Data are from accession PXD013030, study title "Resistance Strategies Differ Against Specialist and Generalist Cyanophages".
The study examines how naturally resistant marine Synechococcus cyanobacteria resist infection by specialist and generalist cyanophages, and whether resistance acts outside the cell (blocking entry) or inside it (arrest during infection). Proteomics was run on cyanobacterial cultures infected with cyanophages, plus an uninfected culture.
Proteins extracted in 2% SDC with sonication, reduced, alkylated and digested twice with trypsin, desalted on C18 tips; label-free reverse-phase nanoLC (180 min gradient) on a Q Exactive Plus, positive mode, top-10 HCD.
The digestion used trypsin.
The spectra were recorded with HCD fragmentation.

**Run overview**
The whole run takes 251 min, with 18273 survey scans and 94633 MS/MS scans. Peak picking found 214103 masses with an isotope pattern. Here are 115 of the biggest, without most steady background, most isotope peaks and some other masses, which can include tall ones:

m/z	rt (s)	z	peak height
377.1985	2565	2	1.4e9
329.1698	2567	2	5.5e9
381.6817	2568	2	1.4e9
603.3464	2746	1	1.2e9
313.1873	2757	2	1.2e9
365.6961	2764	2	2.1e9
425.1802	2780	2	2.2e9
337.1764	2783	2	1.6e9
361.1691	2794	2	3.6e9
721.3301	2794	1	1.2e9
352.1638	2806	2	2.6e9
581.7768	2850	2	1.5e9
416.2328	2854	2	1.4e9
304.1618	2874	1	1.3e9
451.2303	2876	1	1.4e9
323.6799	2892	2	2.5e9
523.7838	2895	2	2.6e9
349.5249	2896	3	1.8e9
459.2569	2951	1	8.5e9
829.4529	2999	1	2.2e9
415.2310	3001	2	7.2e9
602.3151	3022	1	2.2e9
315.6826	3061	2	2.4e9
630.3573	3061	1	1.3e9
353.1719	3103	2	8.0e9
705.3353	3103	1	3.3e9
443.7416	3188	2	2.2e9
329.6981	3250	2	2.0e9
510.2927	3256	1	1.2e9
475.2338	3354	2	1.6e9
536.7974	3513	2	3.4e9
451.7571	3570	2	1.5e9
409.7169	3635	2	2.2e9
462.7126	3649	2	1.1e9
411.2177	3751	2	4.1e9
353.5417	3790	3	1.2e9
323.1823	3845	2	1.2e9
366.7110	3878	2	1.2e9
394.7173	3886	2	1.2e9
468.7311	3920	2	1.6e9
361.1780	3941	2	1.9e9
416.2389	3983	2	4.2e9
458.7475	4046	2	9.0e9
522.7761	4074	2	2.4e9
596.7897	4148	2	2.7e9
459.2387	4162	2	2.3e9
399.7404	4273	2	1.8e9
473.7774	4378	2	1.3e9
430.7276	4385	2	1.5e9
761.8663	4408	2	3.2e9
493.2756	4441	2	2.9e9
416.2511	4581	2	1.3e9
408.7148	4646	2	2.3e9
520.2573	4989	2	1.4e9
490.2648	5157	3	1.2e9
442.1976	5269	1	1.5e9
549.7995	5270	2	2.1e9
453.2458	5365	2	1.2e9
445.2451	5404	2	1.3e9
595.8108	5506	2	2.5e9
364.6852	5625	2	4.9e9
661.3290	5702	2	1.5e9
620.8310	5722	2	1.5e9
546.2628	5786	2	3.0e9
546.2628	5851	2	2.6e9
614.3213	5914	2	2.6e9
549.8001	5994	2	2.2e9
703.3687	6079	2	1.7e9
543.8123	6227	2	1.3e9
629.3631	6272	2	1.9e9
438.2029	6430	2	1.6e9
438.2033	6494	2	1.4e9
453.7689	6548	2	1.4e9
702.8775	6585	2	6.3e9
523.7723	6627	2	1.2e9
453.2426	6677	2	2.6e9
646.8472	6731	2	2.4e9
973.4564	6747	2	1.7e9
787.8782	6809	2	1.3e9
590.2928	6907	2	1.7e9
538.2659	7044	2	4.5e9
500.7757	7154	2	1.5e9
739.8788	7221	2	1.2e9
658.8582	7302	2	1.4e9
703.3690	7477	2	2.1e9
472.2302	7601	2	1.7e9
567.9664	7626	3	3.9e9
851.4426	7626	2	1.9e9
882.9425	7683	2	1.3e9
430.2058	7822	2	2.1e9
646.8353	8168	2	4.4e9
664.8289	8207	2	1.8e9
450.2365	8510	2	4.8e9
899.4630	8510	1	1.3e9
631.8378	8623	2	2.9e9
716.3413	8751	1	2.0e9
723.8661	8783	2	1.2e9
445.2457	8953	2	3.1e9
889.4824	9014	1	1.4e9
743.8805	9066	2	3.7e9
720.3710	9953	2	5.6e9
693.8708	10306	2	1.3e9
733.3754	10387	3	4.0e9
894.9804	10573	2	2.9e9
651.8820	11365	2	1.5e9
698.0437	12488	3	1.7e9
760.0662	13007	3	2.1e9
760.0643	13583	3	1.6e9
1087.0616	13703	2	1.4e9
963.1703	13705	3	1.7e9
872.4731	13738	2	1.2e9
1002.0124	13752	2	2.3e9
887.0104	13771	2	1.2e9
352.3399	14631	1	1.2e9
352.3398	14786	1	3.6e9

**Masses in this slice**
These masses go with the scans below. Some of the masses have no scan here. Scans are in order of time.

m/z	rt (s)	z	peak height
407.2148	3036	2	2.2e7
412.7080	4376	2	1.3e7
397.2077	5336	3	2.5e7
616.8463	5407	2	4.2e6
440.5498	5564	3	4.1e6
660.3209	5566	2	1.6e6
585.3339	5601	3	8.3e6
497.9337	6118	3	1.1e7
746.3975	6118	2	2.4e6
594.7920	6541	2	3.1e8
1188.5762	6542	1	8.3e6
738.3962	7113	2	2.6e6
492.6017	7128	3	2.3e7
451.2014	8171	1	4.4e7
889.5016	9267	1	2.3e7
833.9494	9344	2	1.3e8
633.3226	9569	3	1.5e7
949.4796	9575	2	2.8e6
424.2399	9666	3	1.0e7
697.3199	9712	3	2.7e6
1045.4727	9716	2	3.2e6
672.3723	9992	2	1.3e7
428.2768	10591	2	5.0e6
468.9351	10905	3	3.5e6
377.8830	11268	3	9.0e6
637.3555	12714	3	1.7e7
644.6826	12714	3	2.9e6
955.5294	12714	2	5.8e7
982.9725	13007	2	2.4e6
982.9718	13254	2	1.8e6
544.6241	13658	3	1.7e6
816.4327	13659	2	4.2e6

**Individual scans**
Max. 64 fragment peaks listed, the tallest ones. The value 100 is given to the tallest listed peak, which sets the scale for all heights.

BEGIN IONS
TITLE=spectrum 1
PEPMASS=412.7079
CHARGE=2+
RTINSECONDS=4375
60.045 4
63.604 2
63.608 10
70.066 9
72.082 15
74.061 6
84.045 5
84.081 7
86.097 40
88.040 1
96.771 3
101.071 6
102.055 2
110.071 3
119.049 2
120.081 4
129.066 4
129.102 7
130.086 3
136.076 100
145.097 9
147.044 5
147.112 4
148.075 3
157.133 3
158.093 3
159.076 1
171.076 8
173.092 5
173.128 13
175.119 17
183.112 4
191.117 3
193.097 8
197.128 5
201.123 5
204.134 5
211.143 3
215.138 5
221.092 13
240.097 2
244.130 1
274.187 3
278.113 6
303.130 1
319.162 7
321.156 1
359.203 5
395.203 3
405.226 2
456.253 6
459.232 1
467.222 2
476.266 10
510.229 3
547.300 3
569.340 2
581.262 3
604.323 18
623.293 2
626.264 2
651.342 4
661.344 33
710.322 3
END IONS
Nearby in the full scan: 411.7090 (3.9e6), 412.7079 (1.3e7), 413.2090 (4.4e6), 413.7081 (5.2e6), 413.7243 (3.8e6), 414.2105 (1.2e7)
Proposed peptide: YGGAAMVR
P(correct): 99%
Peak identities:
136.076	Imm-Y
661.344	y(7)
604.323	y(6)
175.119	y(1)
72.082	Imm-V
221.092	b(2)
476.266	y(4)
193.097	a(2)
278.113	b(3)
101.071	internal-GA-CO
129.066	internal-GA
547.300	y(5)
158.093	y(1)-NH3
274.187	y(2)
405.226	y(3)

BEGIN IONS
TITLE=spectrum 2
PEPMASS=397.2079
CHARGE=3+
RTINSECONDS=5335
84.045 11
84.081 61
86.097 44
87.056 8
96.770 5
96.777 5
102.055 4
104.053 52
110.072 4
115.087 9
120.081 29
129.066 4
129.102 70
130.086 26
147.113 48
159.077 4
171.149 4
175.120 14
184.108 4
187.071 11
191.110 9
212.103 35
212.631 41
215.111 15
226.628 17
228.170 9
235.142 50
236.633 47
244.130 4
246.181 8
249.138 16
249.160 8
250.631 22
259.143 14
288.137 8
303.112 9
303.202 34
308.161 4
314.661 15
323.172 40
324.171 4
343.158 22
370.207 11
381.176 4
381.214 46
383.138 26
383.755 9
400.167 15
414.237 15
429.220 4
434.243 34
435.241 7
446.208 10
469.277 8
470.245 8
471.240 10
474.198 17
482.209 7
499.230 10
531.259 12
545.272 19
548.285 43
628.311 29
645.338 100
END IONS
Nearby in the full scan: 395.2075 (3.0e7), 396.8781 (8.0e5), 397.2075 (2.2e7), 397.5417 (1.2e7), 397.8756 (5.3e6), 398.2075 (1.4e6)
Proposed peptide: VKDAMPNMGVK
P(correct): 99%
Peak identities:
645.338	y(6)
129.102	y(1)-H2O
84.081	Imm-K-NH3
104.053	Imm-M
147.113	y(1)
548.285	y(5)
323.172	y(6)^2
303.202	y(3)
434.243	y(4)
628.311	y(6)-NH3
130.086	y(1)-NH3
545.272	b(5)
414.237	b(4)
400.167	internal-PNMG
314.661	y(6)-NH3^2
531.259	y(5)-NH3
446.208	internal-KDAM
499.230	internal-PNMGV
303.112	internal-NMG
228.170	b(2)
288.137	internal-MGV
87.056	Imm-N
246.181	y(2)

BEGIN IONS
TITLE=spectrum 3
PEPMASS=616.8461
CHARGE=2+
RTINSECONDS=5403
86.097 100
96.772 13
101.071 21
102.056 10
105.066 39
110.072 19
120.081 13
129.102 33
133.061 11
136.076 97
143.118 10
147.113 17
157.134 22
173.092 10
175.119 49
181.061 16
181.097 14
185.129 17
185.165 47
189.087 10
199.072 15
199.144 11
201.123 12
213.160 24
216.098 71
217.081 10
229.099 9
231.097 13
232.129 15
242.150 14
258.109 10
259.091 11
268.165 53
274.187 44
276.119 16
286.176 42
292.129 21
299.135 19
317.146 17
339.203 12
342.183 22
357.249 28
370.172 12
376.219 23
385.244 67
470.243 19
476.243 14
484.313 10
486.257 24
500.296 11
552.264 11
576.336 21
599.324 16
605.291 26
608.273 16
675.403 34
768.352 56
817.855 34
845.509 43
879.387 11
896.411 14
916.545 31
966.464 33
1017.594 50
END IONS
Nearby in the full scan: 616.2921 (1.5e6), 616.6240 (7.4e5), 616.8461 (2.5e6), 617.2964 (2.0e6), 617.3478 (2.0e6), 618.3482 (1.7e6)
Proposed peptide: SQTAGIVTVTQK
P(correct): 99%
Peak identities:
86.097	Imm-L/I
216.098	b(2)
1017.594	y(10)
845.509	y(8)
675.403	y(6)
129.102	y(1)-H2O
916.545	y(9)
376.219	y(3)
576.336	y(5)
101.071	Imm-Q
299.135	b(3)-H2O
147.113	y(1)
317.146	b(3)
199.072	b(2)-NH3
242.150	internal-AGI
370.172	b(4)-H2O
500.296	y(10)-H2O^2

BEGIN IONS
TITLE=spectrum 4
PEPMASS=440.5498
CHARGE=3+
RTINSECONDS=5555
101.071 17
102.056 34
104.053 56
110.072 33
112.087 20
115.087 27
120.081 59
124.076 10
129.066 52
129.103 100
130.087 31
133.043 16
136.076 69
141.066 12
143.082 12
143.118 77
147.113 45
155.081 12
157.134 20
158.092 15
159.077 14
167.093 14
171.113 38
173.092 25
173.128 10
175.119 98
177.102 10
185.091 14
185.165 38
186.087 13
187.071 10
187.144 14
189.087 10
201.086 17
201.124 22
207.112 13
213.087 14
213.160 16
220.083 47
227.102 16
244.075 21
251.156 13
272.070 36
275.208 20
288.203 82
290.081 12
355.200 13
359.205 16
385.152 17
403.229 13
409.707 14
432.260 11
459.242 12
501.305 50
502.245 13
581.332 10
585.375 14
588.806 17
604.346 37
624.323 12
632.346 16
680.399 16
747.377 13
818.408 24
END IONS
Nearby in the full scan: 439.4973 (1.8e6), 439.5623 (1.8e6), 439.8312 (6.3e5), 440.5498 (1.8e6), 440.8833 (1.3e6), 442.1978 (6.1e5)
Proposed peptide: EC[Carbamidomethyl]IVADMPEKK
P(correct): 99%
Peak identities:
129.103	y(1)-H2O
104.053	Imm-M
501.305	y(4)
147.113	y(1)
272.070	b(2)-H2O
102.056	a(1)
130.087	y(1)-NH3
818.408	y(7)
275.208	y(2)
385.152	b(3)-H2O
632.346	y(5)
133.043	Imm-C(cam)
409.707	y(7)^2
747.377	y(6)
251.156	y(4)^2
355.200	internal-PEK
459.242	y(8)^2
290.081	b(2)

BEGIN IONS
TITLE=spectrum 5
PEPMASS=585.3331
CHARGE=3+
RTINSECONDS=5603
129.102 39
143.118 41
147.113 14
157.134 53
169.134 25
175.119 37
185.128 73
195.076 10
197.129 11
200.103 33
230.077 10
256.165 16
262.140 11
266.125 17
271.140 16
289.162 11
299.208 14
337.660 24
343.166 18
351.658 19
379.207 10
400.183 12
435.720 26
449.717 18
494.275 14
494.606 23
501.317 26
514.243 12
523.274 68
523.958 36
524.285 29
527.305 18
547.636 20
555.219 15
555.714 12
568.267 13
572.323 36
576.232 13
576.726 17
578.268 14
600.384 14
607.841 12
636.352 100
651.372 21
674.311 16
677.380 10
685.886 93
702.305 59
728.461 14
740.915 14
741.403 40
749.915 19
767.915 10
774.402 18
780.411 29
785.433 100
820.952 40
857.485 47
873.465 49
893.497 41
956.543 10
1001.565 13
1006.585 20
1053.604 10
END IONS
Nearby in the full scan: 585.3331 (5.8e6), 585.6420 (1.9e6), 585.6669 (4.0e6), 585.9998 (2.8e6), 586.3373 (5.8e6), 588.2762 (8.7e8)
Proposed peptide: LAAQVGAHLLEKPHGGR
P(correct): 99%
Peak identities:
785.433	y(15)^2
636.352	y(12)^2
685.886	y(13)^2
185.128	b(2)
523.274	y(5)
157.134	a(2)
893.497	y(8)
820.952	y(16)^2
741.403	y(14)-NH3^2
175.119	y(1)
523.958	y(15)^3
572.323	y(10)^2
200.103	internal-AQ
780.411	y(7)
651.372	y(6)
1006.585	y(9)
547.636	y(16)^3
749.915	y(14)^2
266.125	internal-GAH
256.165	b(3)
271.140	internal-AAQ
740.915	y(14)-H2O^2
607.841	y(11)^2
262.140	y(5)^2
289.162	y(3)
379.207	internal-GAHL

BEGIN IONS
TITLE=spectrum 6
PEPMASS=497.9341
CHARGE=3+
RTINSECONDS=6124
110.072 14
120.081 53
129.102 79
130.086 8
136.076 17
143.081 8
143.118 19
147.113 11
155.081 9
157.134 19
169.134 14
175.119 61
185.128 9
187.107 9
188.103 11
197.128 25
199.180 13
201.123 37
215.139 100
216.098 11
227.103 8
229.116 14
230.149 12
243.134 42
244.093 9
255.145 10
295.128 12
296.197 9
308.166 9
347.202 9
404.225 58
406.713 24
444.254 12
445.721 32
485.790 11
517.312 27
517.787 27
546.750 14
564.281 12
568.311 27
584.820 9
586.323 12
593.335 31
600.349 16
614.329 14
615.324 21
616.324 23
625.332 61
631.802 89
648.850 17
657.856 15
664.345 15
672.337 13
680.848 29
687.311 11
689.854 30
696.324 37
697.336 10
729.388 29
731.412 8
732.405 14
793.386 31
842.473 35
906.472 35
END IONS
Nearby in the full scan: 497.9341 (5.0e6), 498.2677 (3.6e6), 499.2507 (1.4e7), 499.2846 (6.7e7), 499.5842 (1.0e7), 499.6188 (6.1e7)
Proposed peptide: LENTKLEM[Oxidation]LGTAR
P(correct): 99%
Peak identities:
215.139	a(2)
175.119	y(1)
625.332	y(11)^2
404.225	y(4)
243.134	b(2)
906.472	y(8)
842.473	y(8)-CH4SO
793.386	y(7)
593.335	y(11)-CH4SO^2
689.854	y(12)^2
729.388	y(7)-CH4SO
680.848	y(12)-H2O^2
568.311	y(10)^2
517.312	y(5)
517.787	y(9)^2
616.324	y(11)-H2O^2
600.349	y(6)-CH4SO
657.856	y(12)-CH4SO^2
664.345	y(6)
586.323	b(5)
485.790	y(9)-CH4SO^2
347.202	y(3)

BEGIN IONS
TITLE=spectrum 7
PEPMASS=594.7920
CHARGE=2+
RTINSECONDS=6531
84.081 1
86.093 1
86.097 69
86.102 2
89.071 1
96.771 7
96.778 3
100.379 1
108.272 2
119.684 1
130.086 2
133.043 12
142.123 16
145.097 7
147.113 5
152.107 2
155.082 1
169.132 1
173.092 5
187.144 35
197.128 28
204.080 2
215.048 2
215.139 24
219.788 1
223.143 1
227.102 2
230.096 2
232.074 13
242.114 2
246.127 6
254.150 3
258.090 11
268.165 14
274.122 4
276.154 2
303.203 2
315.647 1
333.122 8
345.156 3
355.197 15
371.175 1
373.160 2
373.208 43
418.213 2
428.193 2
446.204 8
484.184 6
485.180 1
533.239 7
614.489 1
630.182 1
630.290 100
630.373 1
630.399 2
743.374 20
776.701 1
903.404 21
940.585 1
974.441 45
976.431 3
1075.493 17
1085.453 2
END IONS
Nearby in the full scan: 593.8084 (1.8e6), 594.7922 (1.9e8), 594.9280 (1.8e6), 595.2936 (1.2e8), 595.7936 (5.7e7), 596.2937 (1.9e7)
Proposed peptide: ITAC[Carbamidomethyl]IPC[Carbamidomethyl]PEK
P(correct): 99%
Peak identities:
630.290	y(5)
86.097	Imm-L/I
974.441	y(8)
373.208	y(3)
187.144	a(2)
197.128	b(2)-H2O
215.139	b(2)
903.404	y(7)
743.374	y(6)
1075.493	y(9)
355.197	y(3)-H2O
268.165	b(3)-H2O
232.074	internal-AC[Carbamidomethyl]
133.043	Imm-C(cam)
258.090	internal-PC[Carbamidomethyl]
446.204	b(4)
333.122	internal-TAC[Carbamidomethyl]
145.097	internal-TA-CO
533.239	y(4)
246.127	internal-C[Carbamidomethyl]I-CO
484.184	internal-PC[Carbamidomethyl]PE
173.092	internal-TA
147.113	y(1)
274.122	internal-C[Carbamidomethyl]I
345.156	internal-AC[Carbamidomethyl]I
130.086	y(1)-NH3
230.096	internal-PC[Carbamidomethyl]-CO
418.213	a(4)
227.102	internal-PE
428.193	b(4)-H2O
204.080	internal-AC[Carbamidomethyl]-CO
276.154	y(2)
371.175	internal-C[Carbamidomethyl]IP
315.647	y(5)^2
84.081	Imm-K-NH3
155.082	internal-TA-H2O

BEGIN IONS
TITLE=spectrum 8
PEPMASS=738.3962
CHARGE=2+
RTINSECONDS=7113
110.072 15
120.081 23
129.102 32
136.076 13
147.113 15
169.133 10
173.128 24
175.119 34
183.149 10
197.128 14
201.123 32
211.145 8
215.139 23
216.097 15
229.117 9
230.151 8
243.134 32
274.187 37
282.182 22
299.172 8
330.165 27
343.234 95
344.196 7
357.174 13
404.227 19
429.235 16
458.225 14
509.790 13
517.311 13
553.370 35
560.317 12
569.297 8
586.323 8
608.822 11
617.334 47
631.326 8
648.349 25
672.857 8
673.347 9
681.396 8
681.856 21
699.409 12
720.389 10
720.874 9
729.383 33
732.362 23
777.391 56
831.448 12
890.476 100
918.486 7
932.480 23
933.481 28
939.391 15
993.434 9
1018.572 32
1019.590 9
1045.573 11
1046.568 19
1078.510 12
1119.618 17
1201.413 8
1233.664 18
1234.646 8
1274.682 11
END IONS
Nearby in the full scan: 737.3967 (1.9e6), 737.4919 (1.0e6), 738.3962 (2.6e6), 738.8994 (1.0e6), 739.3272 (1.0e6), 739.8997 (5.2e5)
Relative to scan 6, this peptide measures about 16.00 Da lighter. The peaks in common include that scan's b(2), b(5), y(1), y(4) and y(5). Moved by the same mass, divided by the ion's charge: that scan's y(6) to 648.349, y(7) to 777.391, y(8) to 890.476, y(9)^2 to 509.790, y(10)^2 to 560.317.
Proposed peptide: LENTKLEMLGTAR
P(correct): 99%
Peak identities:
890.476	y(8)
343.234	internal-TKL
777.391	y(7)
617.334	y(11)^2
175.119	y(1)
1018.572	y(9)
243.134	b(2)
648.349	y(6)
215.139	a(2)
681.856	y(12)^2
404.227	y(4)
1233.664	y(11)
1119.618	y(10)
216.097	internal-NT
458.225	b(4)
357.174	b(3)
509.790	y(9)^2
517.311	y(5)
699.409	b(6)
560.317	y(10)^2
608.822	y(11)-NH3^2
673.347	y(12)-NH3^2
681.396	b(6)-H2O
569.297	b(5)-NH3
230.151	internal-TK
631.326	y(6)-NH3
672.857	y(12)-H2O^2
586.323	b(5)
344.196	internal-NTK

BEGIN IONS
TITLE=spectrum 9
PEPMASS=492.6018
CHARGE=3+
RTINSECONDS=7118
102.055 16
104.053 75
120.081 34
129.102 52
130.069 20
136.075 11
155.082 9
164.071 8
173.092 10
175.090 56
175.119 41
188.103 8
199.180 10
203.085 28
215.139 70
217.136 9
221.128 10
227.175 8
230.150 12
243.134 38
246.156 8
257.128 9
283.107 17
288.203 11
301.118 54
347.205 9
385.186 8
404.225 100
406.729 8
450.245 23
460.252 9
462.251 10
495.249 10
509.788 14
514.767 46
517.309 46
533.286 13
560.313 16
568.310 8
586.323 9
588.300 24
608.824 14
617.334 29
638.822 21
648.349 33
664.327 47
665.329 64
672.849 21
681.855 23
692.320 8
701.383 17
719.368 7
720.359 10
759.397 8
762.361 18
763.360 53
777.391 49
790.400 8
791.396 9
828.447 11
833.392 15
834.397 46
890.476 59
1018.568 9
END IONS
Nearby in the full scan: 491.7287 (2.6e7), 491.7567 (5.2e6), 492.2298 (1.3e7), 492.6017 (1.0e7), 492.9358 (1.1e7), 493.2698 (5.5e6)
The same neutral mass as scan 8, at another charge and at about the same time. Recurring here: that scan's y(6), y(7), y(8), y(9), y(9)^2, y(10)^2, y(11)^2 and y(12)^2.
Proposed peptide: LENTKLEMLGTAR
P(correct): 99%
Peak identities:
404.225	y(4)
104.053	Imm-M
215.139	a(2)
890.476	y(8)
777.391	y(7)
517.309	y(5)
175.119	y(1)
243.134	b(2)
648.349	y(6)
617.334	y(11)^2
681.855	y(12)^2
672.849	y(12)-H2O^2
560.313	y(10)^2
102.055	Imm-E
608.824	y(11)-NH3^2
509.788	y(9)^2
230.150	internal-TK
828.447	b(7)
173.092	internal-TA
1018.568	y(9)
155.082	internal-TA-H2O
347.205	y(3)
586.323	b(5)
246.156	y(2)
568.310	b(5)-H2O

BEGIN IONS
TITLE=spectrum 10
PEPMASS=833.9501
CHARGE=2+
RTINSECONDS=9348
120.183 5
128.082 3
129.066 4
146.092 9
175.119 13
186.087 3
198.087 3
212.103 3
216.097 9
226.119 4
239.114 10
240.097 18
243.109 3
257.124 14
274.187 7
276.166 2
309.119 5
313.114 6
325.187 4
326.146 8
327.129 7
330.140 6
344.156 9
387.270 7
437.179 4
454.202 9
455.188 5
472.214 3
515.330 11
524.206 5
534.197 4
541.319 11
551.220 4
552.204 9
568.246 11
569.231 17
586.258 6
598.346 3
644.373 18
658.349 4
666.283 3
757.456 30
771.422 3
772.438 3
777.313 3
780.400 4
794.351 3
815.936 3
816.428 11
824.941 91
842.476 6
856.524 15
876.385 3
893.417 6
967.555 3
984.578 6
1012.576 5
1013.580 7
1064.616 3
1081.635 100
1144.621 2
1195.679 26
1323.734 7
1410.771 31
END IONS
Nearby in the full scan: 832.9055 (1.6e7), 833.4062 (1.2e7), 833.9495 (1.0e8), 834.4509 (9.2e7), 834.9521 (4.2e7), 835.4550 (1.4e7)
Proposed peptide: none found

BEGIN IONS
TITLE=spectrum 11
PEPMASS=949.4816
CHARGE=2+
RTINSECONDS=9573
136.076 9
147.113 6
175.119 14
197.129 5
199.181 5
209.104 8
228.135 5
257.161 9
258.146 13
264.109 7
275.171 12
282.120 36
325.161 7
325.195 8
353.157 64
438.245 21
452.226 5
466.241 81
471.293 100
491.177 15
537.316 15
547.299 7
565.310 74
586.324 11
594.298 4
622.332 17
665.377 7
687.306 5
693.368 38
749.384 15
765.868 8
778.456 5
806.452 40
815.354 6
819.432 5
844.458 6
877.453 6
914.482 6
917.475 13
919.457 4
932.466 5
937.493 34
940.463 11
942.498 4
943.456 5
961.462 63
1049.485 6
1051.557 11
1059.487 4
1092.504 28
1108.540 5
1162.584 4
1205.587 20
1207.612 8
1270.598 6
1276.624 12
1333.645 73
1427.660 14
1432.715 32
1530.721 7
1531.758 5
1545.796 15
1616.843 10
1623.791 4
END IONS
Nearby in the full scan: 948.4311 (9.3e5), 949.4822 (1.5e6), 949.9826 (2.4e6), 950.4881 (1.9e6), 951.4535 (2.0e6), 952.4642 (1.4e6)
Proposed peptide: SGHALVGALMPDYDPVQK
P(correct): 99%
Peak identities:
471.293	y(4)
466.241	b(5)
565.310	b(6)
1333.645	y(12)
353.157	b(4)
961.462	y(8)
806.452	b(9)
693.368	b(8)
282.120	b(3)
937.493	b(10)
1432.715	y(13)
1092.504	y(9)
438.245	a(5)
1205.587	y(10)
622.332	b(7)
749.384	y(6)
537.316	a(6)
1545.796	y(14)
491.177	internal-PDYD
1427.660	b(14)
258.146	y(2)-NH3
275.171	y(2)
1276.624	y(11)
586.324	y(5)
1616.843	y(15)
257.161	y(2)-H2O
136.076	Imm-Y
209.104	internal-HA
325.161	a(4)
547.299	b(6)-H2O
264.109	b(3)-H2O
665.377	a(8)
877.453	y(16)^2
147.113	y(1)
228.135	internal-VQ
197.129	internal-PV
943.456	y(8)-H2O
778.456	a(9)
594.298	y(10)-H2O^2
1623.791	b(16)

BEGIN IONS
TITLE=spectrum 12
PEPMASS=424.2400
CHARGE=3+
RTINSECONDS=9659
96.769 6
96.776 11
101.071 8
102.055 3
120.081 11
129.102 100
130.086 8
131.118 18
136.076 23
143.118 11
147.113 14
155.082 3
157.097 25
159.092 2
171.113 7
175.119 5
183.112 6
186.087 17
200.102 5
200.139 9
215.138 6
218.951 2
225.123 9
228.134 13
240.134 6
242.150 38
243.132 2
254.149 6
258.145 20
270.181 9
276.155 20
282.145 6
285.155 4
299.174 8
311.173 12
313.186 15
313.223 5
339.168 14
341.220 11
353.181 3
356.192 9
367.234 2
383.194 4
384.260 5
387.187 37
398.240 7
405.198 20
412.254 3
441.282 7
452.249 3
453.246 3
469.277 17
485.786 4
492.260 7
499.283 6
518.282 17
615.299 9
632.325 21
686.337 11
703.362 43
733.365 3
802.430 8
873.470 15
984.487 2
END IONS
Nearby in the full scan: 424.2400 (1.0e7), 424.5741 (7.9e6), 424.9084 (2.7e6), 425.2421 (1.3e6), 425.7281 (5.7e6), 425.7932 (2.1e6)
Proposed peptide: QIGVAVIWNDR
P(correct): 45%
Not ruled out: something else (55%)
Peak identities:
703.362	y(5)
242.150	b(2)
469.277	b(5)
873.470	y(7)
228.134	internal-GVA
341.220	internal-IGVA
686.337	y(5)-NH3
270.181	internal-IGV
225.123	b(2)-NH3
299.174	b(3)
802.430	y(6)
101.071	a(1)
398.240	b(4)
441.282	a(5)
282.145	b(3)-NH3
175.119	y(1)
452.249	b(5)-NH3
159.092	Imm-W

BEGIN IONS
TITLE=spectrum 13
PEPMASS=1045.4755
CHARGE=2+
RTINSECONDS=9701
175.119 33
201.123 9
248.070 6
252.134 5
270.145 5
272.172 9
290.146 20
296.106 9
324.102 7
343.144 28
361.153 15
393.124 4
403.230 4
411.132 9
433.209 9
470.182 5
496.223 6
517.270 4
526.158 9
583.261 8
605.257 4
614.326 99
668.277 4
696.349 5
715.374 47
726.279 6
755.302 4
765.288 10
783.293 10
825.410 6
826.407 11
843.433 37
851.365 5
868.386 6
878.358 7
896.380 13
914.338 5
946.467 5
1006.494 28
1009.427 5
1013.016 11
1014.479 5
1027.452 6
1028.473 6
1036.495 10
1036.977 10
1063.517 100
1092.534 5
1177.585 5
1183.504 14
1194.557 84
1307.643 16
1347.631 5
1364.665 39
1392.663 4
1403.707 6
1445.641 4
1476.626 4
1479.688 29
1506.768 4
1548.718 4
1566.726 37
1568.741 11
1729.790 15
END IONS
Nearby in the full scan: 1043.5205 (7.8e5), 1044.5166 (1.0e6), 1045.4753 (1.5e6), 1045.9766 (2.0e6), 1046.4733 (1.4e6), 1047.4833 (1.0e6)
Proposed peptide: LSC[Carbamidomethyl]YSDGLMGYQTPNIDR
P(correct): 99%
Peak identities:
1063.517	y(9)
614.326	y(5)
1194.557	y(10)
715.374	y(6)
1364.665	y(12)
1566.726	y(14)
843.433	y(7)
175.119	y(1)
1479.688	y(13)
1006.494	y(8)
343.144	b(3)-H2O
290.146	y(2)
1307.643	y(11)
1729.790	y(15)
361.153	b(3)
896.380	b(8)
826.407	y(7)-NH3
783.293	b(7)
765.288	b(7)-H2O
296.106	internal-C[Carbamidomethyl]Y-CO
526.158	internal-C[Carbamidomethyl]YSD
201.123	b(2)
411.132	internal-SC[Carbamidomethyl]Y
324.102	internal-C[Carbamidomethyl]Y
868.386	a(8)
726.279	b(6)
248.070	internal-SC[Carbamidomethyl]
1347.631	y(12)-NH3
755.302	a(7)
517.270	y(4)
403.230	y(3)
1548.718	y(14)-H2O
1476.626	b(13)
393.124	internal-SC[Carbamidomethyl]Y-H2O

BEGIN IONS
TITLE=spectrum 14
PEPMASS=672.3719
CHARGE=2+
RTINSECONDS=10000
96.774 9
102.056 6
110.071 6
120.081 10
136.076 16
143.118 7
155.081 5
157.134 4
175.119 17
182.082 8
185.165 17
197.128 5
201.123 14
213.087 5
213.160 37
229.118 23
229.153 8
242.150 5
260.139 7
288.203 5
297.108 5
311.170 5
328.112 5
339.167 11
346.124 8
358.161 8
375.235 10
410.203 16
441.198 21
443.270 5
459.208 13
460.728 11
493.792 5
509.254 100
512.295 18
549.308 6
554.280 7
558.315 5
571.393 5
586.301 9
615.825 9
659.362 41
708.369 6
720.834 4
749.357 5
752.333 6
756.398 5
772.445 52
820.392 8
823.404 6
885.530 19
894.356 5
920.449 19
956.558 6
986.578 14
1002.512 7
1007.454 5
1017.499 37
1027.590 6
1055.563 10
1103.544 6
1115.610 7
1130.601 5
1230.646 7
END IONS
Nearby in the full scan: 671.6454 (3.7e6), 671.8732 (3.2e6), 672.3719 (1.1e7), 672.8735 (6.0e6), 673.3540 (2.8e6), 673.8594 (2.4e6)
Proposed peptide: unidentified

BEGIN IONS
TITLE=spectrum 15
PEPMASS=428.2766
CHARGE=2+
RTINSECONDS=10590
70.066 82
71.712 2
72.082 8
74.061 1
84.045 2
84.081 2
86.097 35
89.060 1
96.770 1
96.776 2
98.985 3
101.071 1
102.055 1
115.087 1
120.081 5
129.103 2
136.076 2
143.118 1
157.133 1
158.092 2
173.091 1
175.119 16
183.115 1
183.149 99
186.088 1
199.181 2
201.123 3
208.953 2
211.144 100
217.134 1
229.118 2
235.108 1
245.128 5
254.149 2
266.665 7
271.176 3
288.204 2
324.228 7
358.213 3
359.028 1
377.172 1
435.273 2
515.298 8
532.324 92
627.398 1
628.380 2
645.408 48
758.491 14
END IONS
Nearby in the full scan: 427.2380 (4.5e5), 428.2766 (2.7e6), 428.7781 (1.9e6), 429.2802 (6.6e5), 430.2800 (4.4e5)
Proposed peptide: PIIPFIR
P(correct): 99%
Peak identities:
211.144	b(2)
183.149	a(2)
532.324	y(4)
70.066	Imm-P
645.408	y(5)
86.097	Imm-L/I
175.119	y(1)
758.491	y(6)
515.298	y(4)-NH3
324.228	b(3)
266.665	y(4)^2
120.081	Imm-F
245.128	internal-PF
358.213	internal-IPF
271.176	y(2)-NH3
288.204	y(2)
435.273	y(3)
628.380	y(5)-NH3
158.092	y(1)-NH3
217.134	internal-PF-CO

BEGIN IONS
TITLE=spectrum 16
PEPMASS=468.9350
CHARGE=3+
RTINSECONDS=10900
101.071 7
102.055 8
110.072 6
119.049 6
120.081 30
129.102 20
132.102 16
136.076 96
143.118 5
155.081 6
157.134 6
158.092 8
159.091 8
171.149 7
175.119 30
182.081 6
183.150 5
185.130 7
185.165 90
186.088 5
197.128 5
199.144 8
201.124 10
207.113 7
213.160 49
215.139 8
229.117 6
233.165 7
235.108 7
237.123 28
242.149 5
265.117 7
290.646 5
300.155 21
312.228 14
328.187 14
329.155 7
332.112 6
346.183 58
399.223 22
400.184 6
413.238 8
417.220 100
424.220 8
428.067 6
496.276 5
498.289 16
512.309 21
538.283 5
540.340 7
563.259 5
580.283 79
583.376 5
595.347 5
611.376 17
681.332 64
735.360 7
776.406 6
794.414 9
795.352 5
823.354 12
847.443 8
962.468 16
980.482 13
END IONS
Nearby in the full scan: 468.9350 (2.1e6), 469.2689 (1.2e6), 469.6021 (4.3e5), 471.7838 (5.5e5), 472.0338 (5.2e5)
Proposed peptide: IVVLDALTYAGNR
P(correct): 99%
Peak identities:
417.220	y(4)
136.076	Imm-Y
185.165	a(2)
580.283	y(5)
681.332	y(6)
346.183	y(3)
213.160	b(2)
175.119	y(1)
237.123	internal-TY-CO
399.223	internal-VLDA
300.155	internal-LDA
611.376	b(6)
962.468	y(9)-H2O
328.187	internal-VLD
312.228	b(3)
980.482	y(9)
201.124	internal-LD-CO
794.414	y(7)
199.144	internal-VV
158.092	y(1)-NH3
413.238	internal-LDAL
847.443	y(8)-H2O
215.139	internal-LT
540.340	b(5)
329.155	y(3)-NH3
185.130	internal-AL
235.108	internal-YA
207.113	internal-YA-CO
171.149	internal-VV-CO
265.117	internal-TY
229.117	internal-LD
776.406	y(7)-H2O
157.134	internal-AL-CO
197.128	internal-LT-H2O
290.646	y(5)^2
538.283	y(10)-H2O^2
563.259	y(5)-NH3

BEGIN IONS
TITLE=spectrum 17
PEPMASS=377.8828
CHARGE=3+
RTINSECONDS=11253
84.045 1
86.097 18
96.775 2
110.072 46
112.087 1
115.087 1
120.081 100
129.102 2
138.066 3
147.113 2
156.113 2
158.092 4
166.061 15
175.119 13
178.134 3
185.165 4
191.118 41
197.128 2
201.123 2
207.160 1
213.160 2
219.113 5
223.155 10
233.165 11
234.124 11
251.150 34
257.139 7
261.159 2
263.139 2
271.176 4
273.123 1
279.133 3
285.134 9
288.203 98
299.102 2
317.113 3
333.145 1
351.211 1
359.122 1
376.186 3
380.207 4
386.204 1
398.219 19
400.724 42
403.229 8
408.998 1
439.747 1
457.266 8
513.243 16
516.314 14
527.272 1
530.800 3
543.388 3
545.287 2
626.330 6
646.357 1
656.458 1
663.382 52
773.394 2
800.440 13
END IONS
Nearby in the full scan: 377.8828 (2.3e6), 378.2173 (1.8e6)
Proposed peptide: AFLHFLDLR
P(correct): 99%
Peak identities:
120.081	Imm-F
288.203	y(2)
663.382	y(5)
110.072	Imm-H
400.724	y(6)^2
191.118	a(2)
251.150	internal-LH
398.219	internal-FLH
86.097	Imm-L/I
513.243	internal-HFLD
516.314	y(4)
175.119	y(1)
800.440	y(6)
233.165	internal-FL-CO
223.155	internal-LH-CO
285.134	internal-HF
403.229	y(3)
457.266	y(7)^2
257.139	internal-HF-CO
219.113	b(2)
158.092	y(1)-NH3
271.176	y(2)-NH3
530.800	y(8)^2
376.186	internal-FLD
545.287	internal-FLHF
261.159	internal-FL
112.087	Imm-R-NH3
386.204	y(3)-NH3
646.357	y(5)-NH3

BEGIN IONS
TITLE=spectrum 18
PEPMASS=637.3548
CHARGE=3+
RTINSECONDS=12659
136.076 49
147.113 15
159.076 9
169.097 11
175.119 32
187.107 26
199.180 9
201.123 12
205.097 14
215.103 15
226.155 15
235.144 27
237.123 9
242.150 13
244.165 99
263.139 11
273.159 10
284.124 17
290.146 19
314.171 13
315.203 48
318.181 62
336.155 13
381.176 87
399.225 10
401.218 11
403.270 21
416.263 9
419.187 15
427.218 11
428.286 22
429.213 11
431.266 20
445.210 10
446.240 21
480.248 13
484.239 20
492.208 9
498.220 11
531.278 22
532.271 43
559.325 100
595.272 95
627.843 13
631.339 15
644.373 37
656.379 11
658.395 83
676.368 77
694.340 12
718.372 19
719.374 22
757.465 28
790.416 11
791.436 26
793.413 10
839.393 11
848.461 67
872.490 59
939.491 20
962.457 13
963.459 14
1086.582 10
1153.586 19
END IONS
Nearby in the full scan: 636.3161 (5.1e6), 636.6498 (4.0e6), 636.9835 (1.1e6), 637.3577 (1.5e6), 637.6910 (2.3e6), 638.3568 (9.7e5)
Proposed peptide: FGLIQPPADVDVVMIAPK
P(correct): 99%
Peak identities:
559.325	b(5)
244.165	y(2)
595.272	internal-PPADVD
381.176	internal-PPAD
658.395	y(6)
676.368	y(13)^2
318.181	b(3)
872.490	y(8)
315.203	y(3)
757.465	y(7)
187.107	internal-DV-CO
428.286	y(4)
403.270	a(4)
431.266	b(4)
939.491	b(9)
1153.586	b(11)
284.124	internal-PAD
226.155	y(2)-H2O
215.103	internal-DV
147.113	y(1)
205.097	b(2)
242.150	internal-IQ
480.248	internal-PPADV
627.843	y(12)^2
314.171	internal-VDV
498.220	internal-PADVD
656.379	b(6)
169.097	internal-PA
445.210	internal-DVVM
1086.582	y(10)

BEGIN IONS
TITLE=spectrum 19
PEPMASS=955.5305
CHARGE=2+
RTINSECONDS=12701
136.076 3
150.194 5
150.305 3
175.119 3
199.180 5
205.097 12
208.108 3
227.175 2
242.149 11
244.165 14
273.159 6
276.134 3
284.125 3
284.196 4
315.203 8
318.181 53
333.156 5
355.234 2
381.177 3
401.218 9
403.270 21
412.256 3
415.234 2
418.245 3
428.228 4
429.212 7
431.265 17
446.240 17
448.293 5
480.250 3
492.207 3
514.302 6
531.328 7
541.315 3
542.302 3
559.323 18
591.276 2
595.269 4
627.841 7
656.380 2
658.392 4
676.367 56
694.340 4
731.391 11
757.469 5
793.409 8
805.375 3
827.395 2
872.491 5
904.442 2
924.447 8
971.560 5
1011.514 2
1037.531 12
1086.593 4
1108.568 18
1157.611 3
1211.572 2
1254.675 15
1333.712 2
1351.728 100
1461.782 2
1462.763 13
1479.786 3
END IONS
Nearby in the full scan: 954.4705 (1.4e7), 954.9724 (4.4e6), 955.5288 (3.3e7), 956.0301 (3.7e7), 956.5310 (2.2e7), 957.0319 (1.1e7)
The same neutral mass as scan 18, in a different charge state. Shared peaks include scan 18's y(2), y(3), y(6), y(7), y(8), y(10), y(12)^2 and y(13)^2.
Proposed peptide: FGLIQPPADVDVVMIAPK
P(correct): 95%
Peak identities:
1351.728	b(13)
676.367	y(13)^2
318.181	b(3)
403.270	a(4)
559.323	b(5)
431.265	b(4)
1254.675	y(12)
244.165	y(2)
1462.763	y(14)-NH3
205.097	b(2)
242.149	internal-IQ
731.391	y(14)-H2O^2
315.203	y(3)
531.328	a(5)
627.841	y(12)^2
971.560	y(9)
872.491	y(8)
757.469	y(7)
199.180	internal-LI-CO
284.196	internal-GLI
658.392	y(6)
1086.593	y(10)
595.269	internal-PPADVD
381.177	internal-PPAD
542.302	b(5)-NH3
412.256	internal-GLIQ
541.315	b(5)-H2O
1479.786	y(14)
284.125	internal-PAD
656.380	b(6)
227.175	internal-LI
1461.782	y(14)-H2O
1333.712	b(13)-H2O
415.234	internal-VMIA
355.234	internal-LIQ

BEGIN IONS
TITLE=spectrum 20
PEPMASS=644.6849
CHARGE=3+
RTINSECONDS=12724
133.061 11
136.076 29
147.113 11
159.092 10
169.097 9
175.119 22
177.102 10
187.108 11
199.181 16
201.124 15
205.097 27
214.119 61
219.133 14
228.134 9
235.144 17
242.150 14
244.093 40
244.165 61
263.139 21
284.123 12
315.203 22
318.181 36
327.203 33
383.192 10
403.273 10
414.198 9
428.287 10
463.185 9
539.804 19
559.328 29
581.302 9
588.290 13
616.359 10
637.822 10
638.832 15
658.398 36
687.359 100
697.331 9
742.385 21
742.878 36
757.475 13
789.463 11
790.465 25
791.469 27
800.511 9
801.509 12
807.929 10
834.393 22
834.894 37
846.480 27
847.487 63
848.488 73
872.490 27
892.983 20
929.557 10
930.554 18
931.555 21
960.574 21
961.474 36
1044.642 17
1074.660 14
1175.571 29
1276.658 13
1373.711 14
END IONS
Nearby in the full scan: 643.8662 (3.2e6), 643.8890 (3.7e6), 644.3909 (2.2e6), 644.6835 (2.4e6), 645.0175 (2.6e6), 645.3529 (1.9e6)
Against scan 19, the neutral mass is about 21.99 Da heavier. Shared peaks include scan 19's b(2), b(3), b(5), y(2), y(3), y(6) and y(8). Moved by the same mass, divided by the ion's charge: scan 19's b(13) to 1373.711, y(12) to 1276.658, y(12)^2 to 638.832, y(13)^2 to 687.359.
Proposed peptide: FGLIQPPADVDVVMIAPK with a sodium ion in place of a proton (+21.982 Da); the site is not settled
P(correct): 90%
Peak identities:
687.359	y(13)^2
244.165	y(2)
318.181	b(3)
742.878	y(14)-NH3^2
961.474	b(9)
658.398	y(6)
559.328	b(5)
1175.571	b(11)
205.097	b(2)
872.490	y(8)
315.203	y(3)
742.385	y(14)-H2O^2
892.983	y(17)^2
638.832	y(12)^2
1373.711	b(13)
242.150	internal-IQ
1276.658	y(12)
147.113	y(1)
807.929	y(15)^2
428.287	y(4)
177.102	a(2)
581.302	y(11)-H2O^2
169.097	internal-PA

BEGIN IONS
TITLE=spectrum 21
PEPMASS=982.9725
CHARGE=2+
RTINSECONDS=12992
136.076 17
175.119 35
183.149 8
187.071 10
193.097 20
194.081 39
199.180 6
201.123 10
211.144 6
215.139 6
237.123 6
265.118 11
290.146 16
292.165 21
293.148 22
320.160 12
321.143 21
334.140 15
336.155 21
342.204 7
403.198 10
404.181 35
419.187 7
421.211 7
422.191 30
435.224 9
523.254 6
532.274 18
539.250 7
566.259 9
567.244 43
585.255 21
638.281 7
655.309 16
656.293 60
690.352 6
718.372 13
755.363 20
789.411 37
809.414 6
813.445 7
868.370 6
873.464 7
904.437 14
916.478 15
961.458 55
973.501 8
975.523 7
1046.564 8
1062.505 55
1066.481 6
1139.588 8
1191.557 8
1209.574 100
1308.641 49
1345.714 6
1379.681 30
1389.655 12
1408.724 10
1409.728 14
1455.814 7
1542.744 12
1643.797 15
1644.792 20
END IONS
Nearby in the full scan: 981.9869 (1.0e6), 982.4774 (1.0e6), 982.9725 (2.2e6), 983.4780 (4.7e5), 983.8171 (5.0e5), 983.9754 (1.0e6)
Proposed peptide: [Carbamidomethyl]-YVTYATFTGDASVLEDR
P(correct): 70%
Not ruled out: something else (30%)
Peak identities:
1209.574	y(11)
961.458	y(9)
1062.505	y(10)
789.411	y(7)
175.119	y(1)
336.155	internal-TYA
292.165	a(2)
193.097	a(1)
532.274	y(4)
136.076	Imm-Y
655.309	b(5)
290.146	y(2)
904.437	y(8)
718.372	y(6)
320.160	b(2)
265.118	internal-TY
201.123	internal-VT
187.071	internal-DA
403.198	b(3)-H2O
566.259	b(4)-H2O
435.224	internal-VTYA
1191.557	y(11)-H2O
419.187	y(3)
421.211	b(3)
342.204	internal-VLE
237.123	internal-TY-CO

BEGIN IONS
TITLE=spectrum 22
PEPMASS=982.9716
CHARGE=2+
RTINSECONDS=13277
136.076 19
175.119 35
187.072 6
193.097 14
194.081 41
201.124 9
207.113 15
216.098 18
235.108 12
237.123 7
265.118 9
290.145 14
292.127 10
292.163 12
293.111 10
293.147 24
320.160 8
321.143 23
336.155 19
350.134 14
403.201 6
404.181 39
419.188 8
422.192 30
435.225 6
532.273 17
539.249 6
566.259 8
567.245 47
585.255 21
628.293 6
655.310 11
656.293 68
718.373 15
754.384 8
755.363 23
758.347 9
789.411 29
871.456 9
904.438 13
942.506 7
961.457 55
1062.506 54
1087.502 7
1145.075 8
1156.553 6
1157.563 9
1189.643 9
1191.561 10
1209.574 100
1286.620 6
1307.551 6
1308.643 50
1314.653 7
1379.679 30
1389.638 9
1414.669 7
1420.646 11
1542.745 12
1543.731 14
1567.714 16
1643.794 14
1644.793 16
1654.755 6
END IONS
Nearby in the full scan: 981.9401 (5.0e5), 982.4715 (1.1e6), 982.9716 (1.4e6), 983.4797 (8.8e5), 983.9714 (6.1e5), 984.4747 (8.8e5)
Proposed peptide: [Carbamidomethyl]-YVTYATFTGDASVLEDR
P(correct): 70%
Not ruled out: something else (30%)
Peak identities:
1209.574	y(11)
961.457	y(9)
1062.506	y(10)
175.119	y(1)
789.411	y(7)
136.076	Imm-Y
336.155	internal-TYA
532.273	y(4)
718.373	y(6)
193.097	a(1)
290.145	y(2)
904.438	y(8)
292.163	a(2)
655.310	b(5)
1191.561	y(11)-H2O
419.188	y(3)
320.160	b(2)
566.259	b(4)-H2O
403.201	b(3)-H2O
435.225	internal-VTYA

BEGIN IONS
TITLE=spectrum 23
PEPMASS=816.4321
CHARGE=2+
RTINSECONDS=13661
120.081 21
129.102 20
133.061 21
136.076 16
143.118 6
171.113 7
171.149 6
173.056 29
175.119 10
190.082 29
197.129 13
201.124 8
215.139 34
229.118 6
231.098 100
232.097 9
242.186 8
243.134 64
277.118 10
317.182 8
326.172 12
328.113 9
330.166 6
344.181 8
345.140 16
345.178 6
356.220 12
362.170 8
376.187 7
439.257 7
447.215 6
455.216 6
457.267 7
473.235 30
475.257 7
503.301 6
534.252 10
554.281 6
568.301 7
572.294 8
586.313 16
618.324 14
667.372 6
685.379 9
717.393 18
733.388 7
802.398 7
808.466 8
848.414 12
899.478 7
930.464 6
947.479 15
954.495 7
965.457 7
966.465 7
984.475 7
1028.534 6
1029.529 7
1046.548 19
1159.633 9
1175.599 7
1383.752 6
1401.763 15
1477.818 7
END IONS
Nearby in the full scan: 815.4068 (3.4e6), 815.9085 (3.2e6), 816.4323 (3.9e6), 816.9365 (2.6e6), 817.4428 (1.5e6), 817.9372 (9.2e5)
Proposed peptide: LELTEVVDFLKNPD
P(correct): 99%
Peak identities:
231.098	y(2)
243.134	b(2)
215.139	a(2)
473.235	y(4)
120.081	Imm-F
1046.548	b(9)
586.313	b(5)
345.140	y(3)
1401.763	b(12)
947.479	y(8)
356.220	b(3)
326.172	internal-ELT-H2O
848.414	y(7)
1159.633	b(10)
328.113	y(3)-NH3
685.379	b(6)
344.181	internal-ELT
362.170	internal-VDF
201.124	internal-EV-CO
242.186	internal-LK
457.267	b(4)
439.257	b(4)-H2O
899.478	b(8)
1029.529	y(9)-NH3
475.257	internal-VDFL
733.388	y(6)
376.187	internal-DFL
1175.599	y(10)
568.301	b(5)-H2O
229.118	internal-EV
667.372	b(6)-H2O
930.464	y(8)-NH3
330.166	internal-TEV
503.301	internal-FLKN
1028.534	b(9)-H2O
1383.752	b(12)-H2O

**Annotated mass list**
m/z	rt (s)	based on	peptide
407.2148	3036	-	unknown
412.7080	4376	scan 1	YGGAAMVR
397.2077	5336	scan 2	VKDAMPNMGVK
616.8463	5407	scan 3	SQTAGIVTVTQK
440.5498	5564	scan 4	EC[Carbamidomethyl]IVADMPEKK
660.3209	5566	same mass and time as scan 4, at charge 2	EC[Carbamidomethyl]IVADMPEKK
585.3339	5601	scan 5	LAAQVGAHLLEKPHGGR
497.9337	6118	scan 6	LENTKLEM[Oxidation]LGTAR
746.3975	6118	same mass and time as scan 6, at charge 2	LENTKLEM[Oxidation]LGTAR
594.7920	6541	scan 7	ITAC[Carbamidomethyl]IPC[Carbamidomethyl]PEK
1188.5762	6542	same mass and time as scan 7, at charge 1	ITAC[Carbamidomethyl]IPC[Carbamidomethyl]PEK
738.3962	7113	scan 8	LENTKLEMLGTAR
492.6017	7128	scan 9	LENTKLEMLGTAR
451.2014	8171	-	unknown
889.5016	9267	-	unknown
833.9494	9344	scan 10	unknown
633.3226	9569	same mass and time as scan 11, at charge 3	SGHALVGALMPDYDPVQK
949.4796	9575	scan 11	SGHALVGALMPDYDPVQK
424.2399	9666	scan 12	QIGVAVIWNDR (only a guess)
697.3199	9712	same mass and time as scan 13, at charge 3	LSC[Carbamidomethyl]YSDGLMGYQTPNIDR
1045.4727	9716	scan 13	LSC[Carbamidomethyl]YSDGLMGYQTPNIDR
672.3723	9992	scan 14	unknown
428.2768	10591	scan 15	PIIPFIR
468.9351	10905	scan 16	IVVLDALTYAGNR
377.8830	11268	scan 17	AFLHFLDLR
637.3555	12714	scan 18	FGLIQPPADVDVVMIAPK
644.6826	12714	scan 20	FGLIQPPADVDVVMIAPK with a sodium ion in place of a proton (+21.982 Da); the site is not settled
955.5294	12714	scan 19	FGLIQPPADVDVVMIAPK
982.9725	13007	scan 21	[Carbamidomethyl]-YVTYATFTGDASVLEDR (uncertain)
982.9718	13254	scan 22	[Carbamidomethyl]-YVTYATFTGDASVLEDR (uncertain)
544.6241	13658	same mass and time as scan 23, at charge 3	LELTEVVDFLKNPD
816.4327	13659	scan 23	LELTEVVDFLKNPD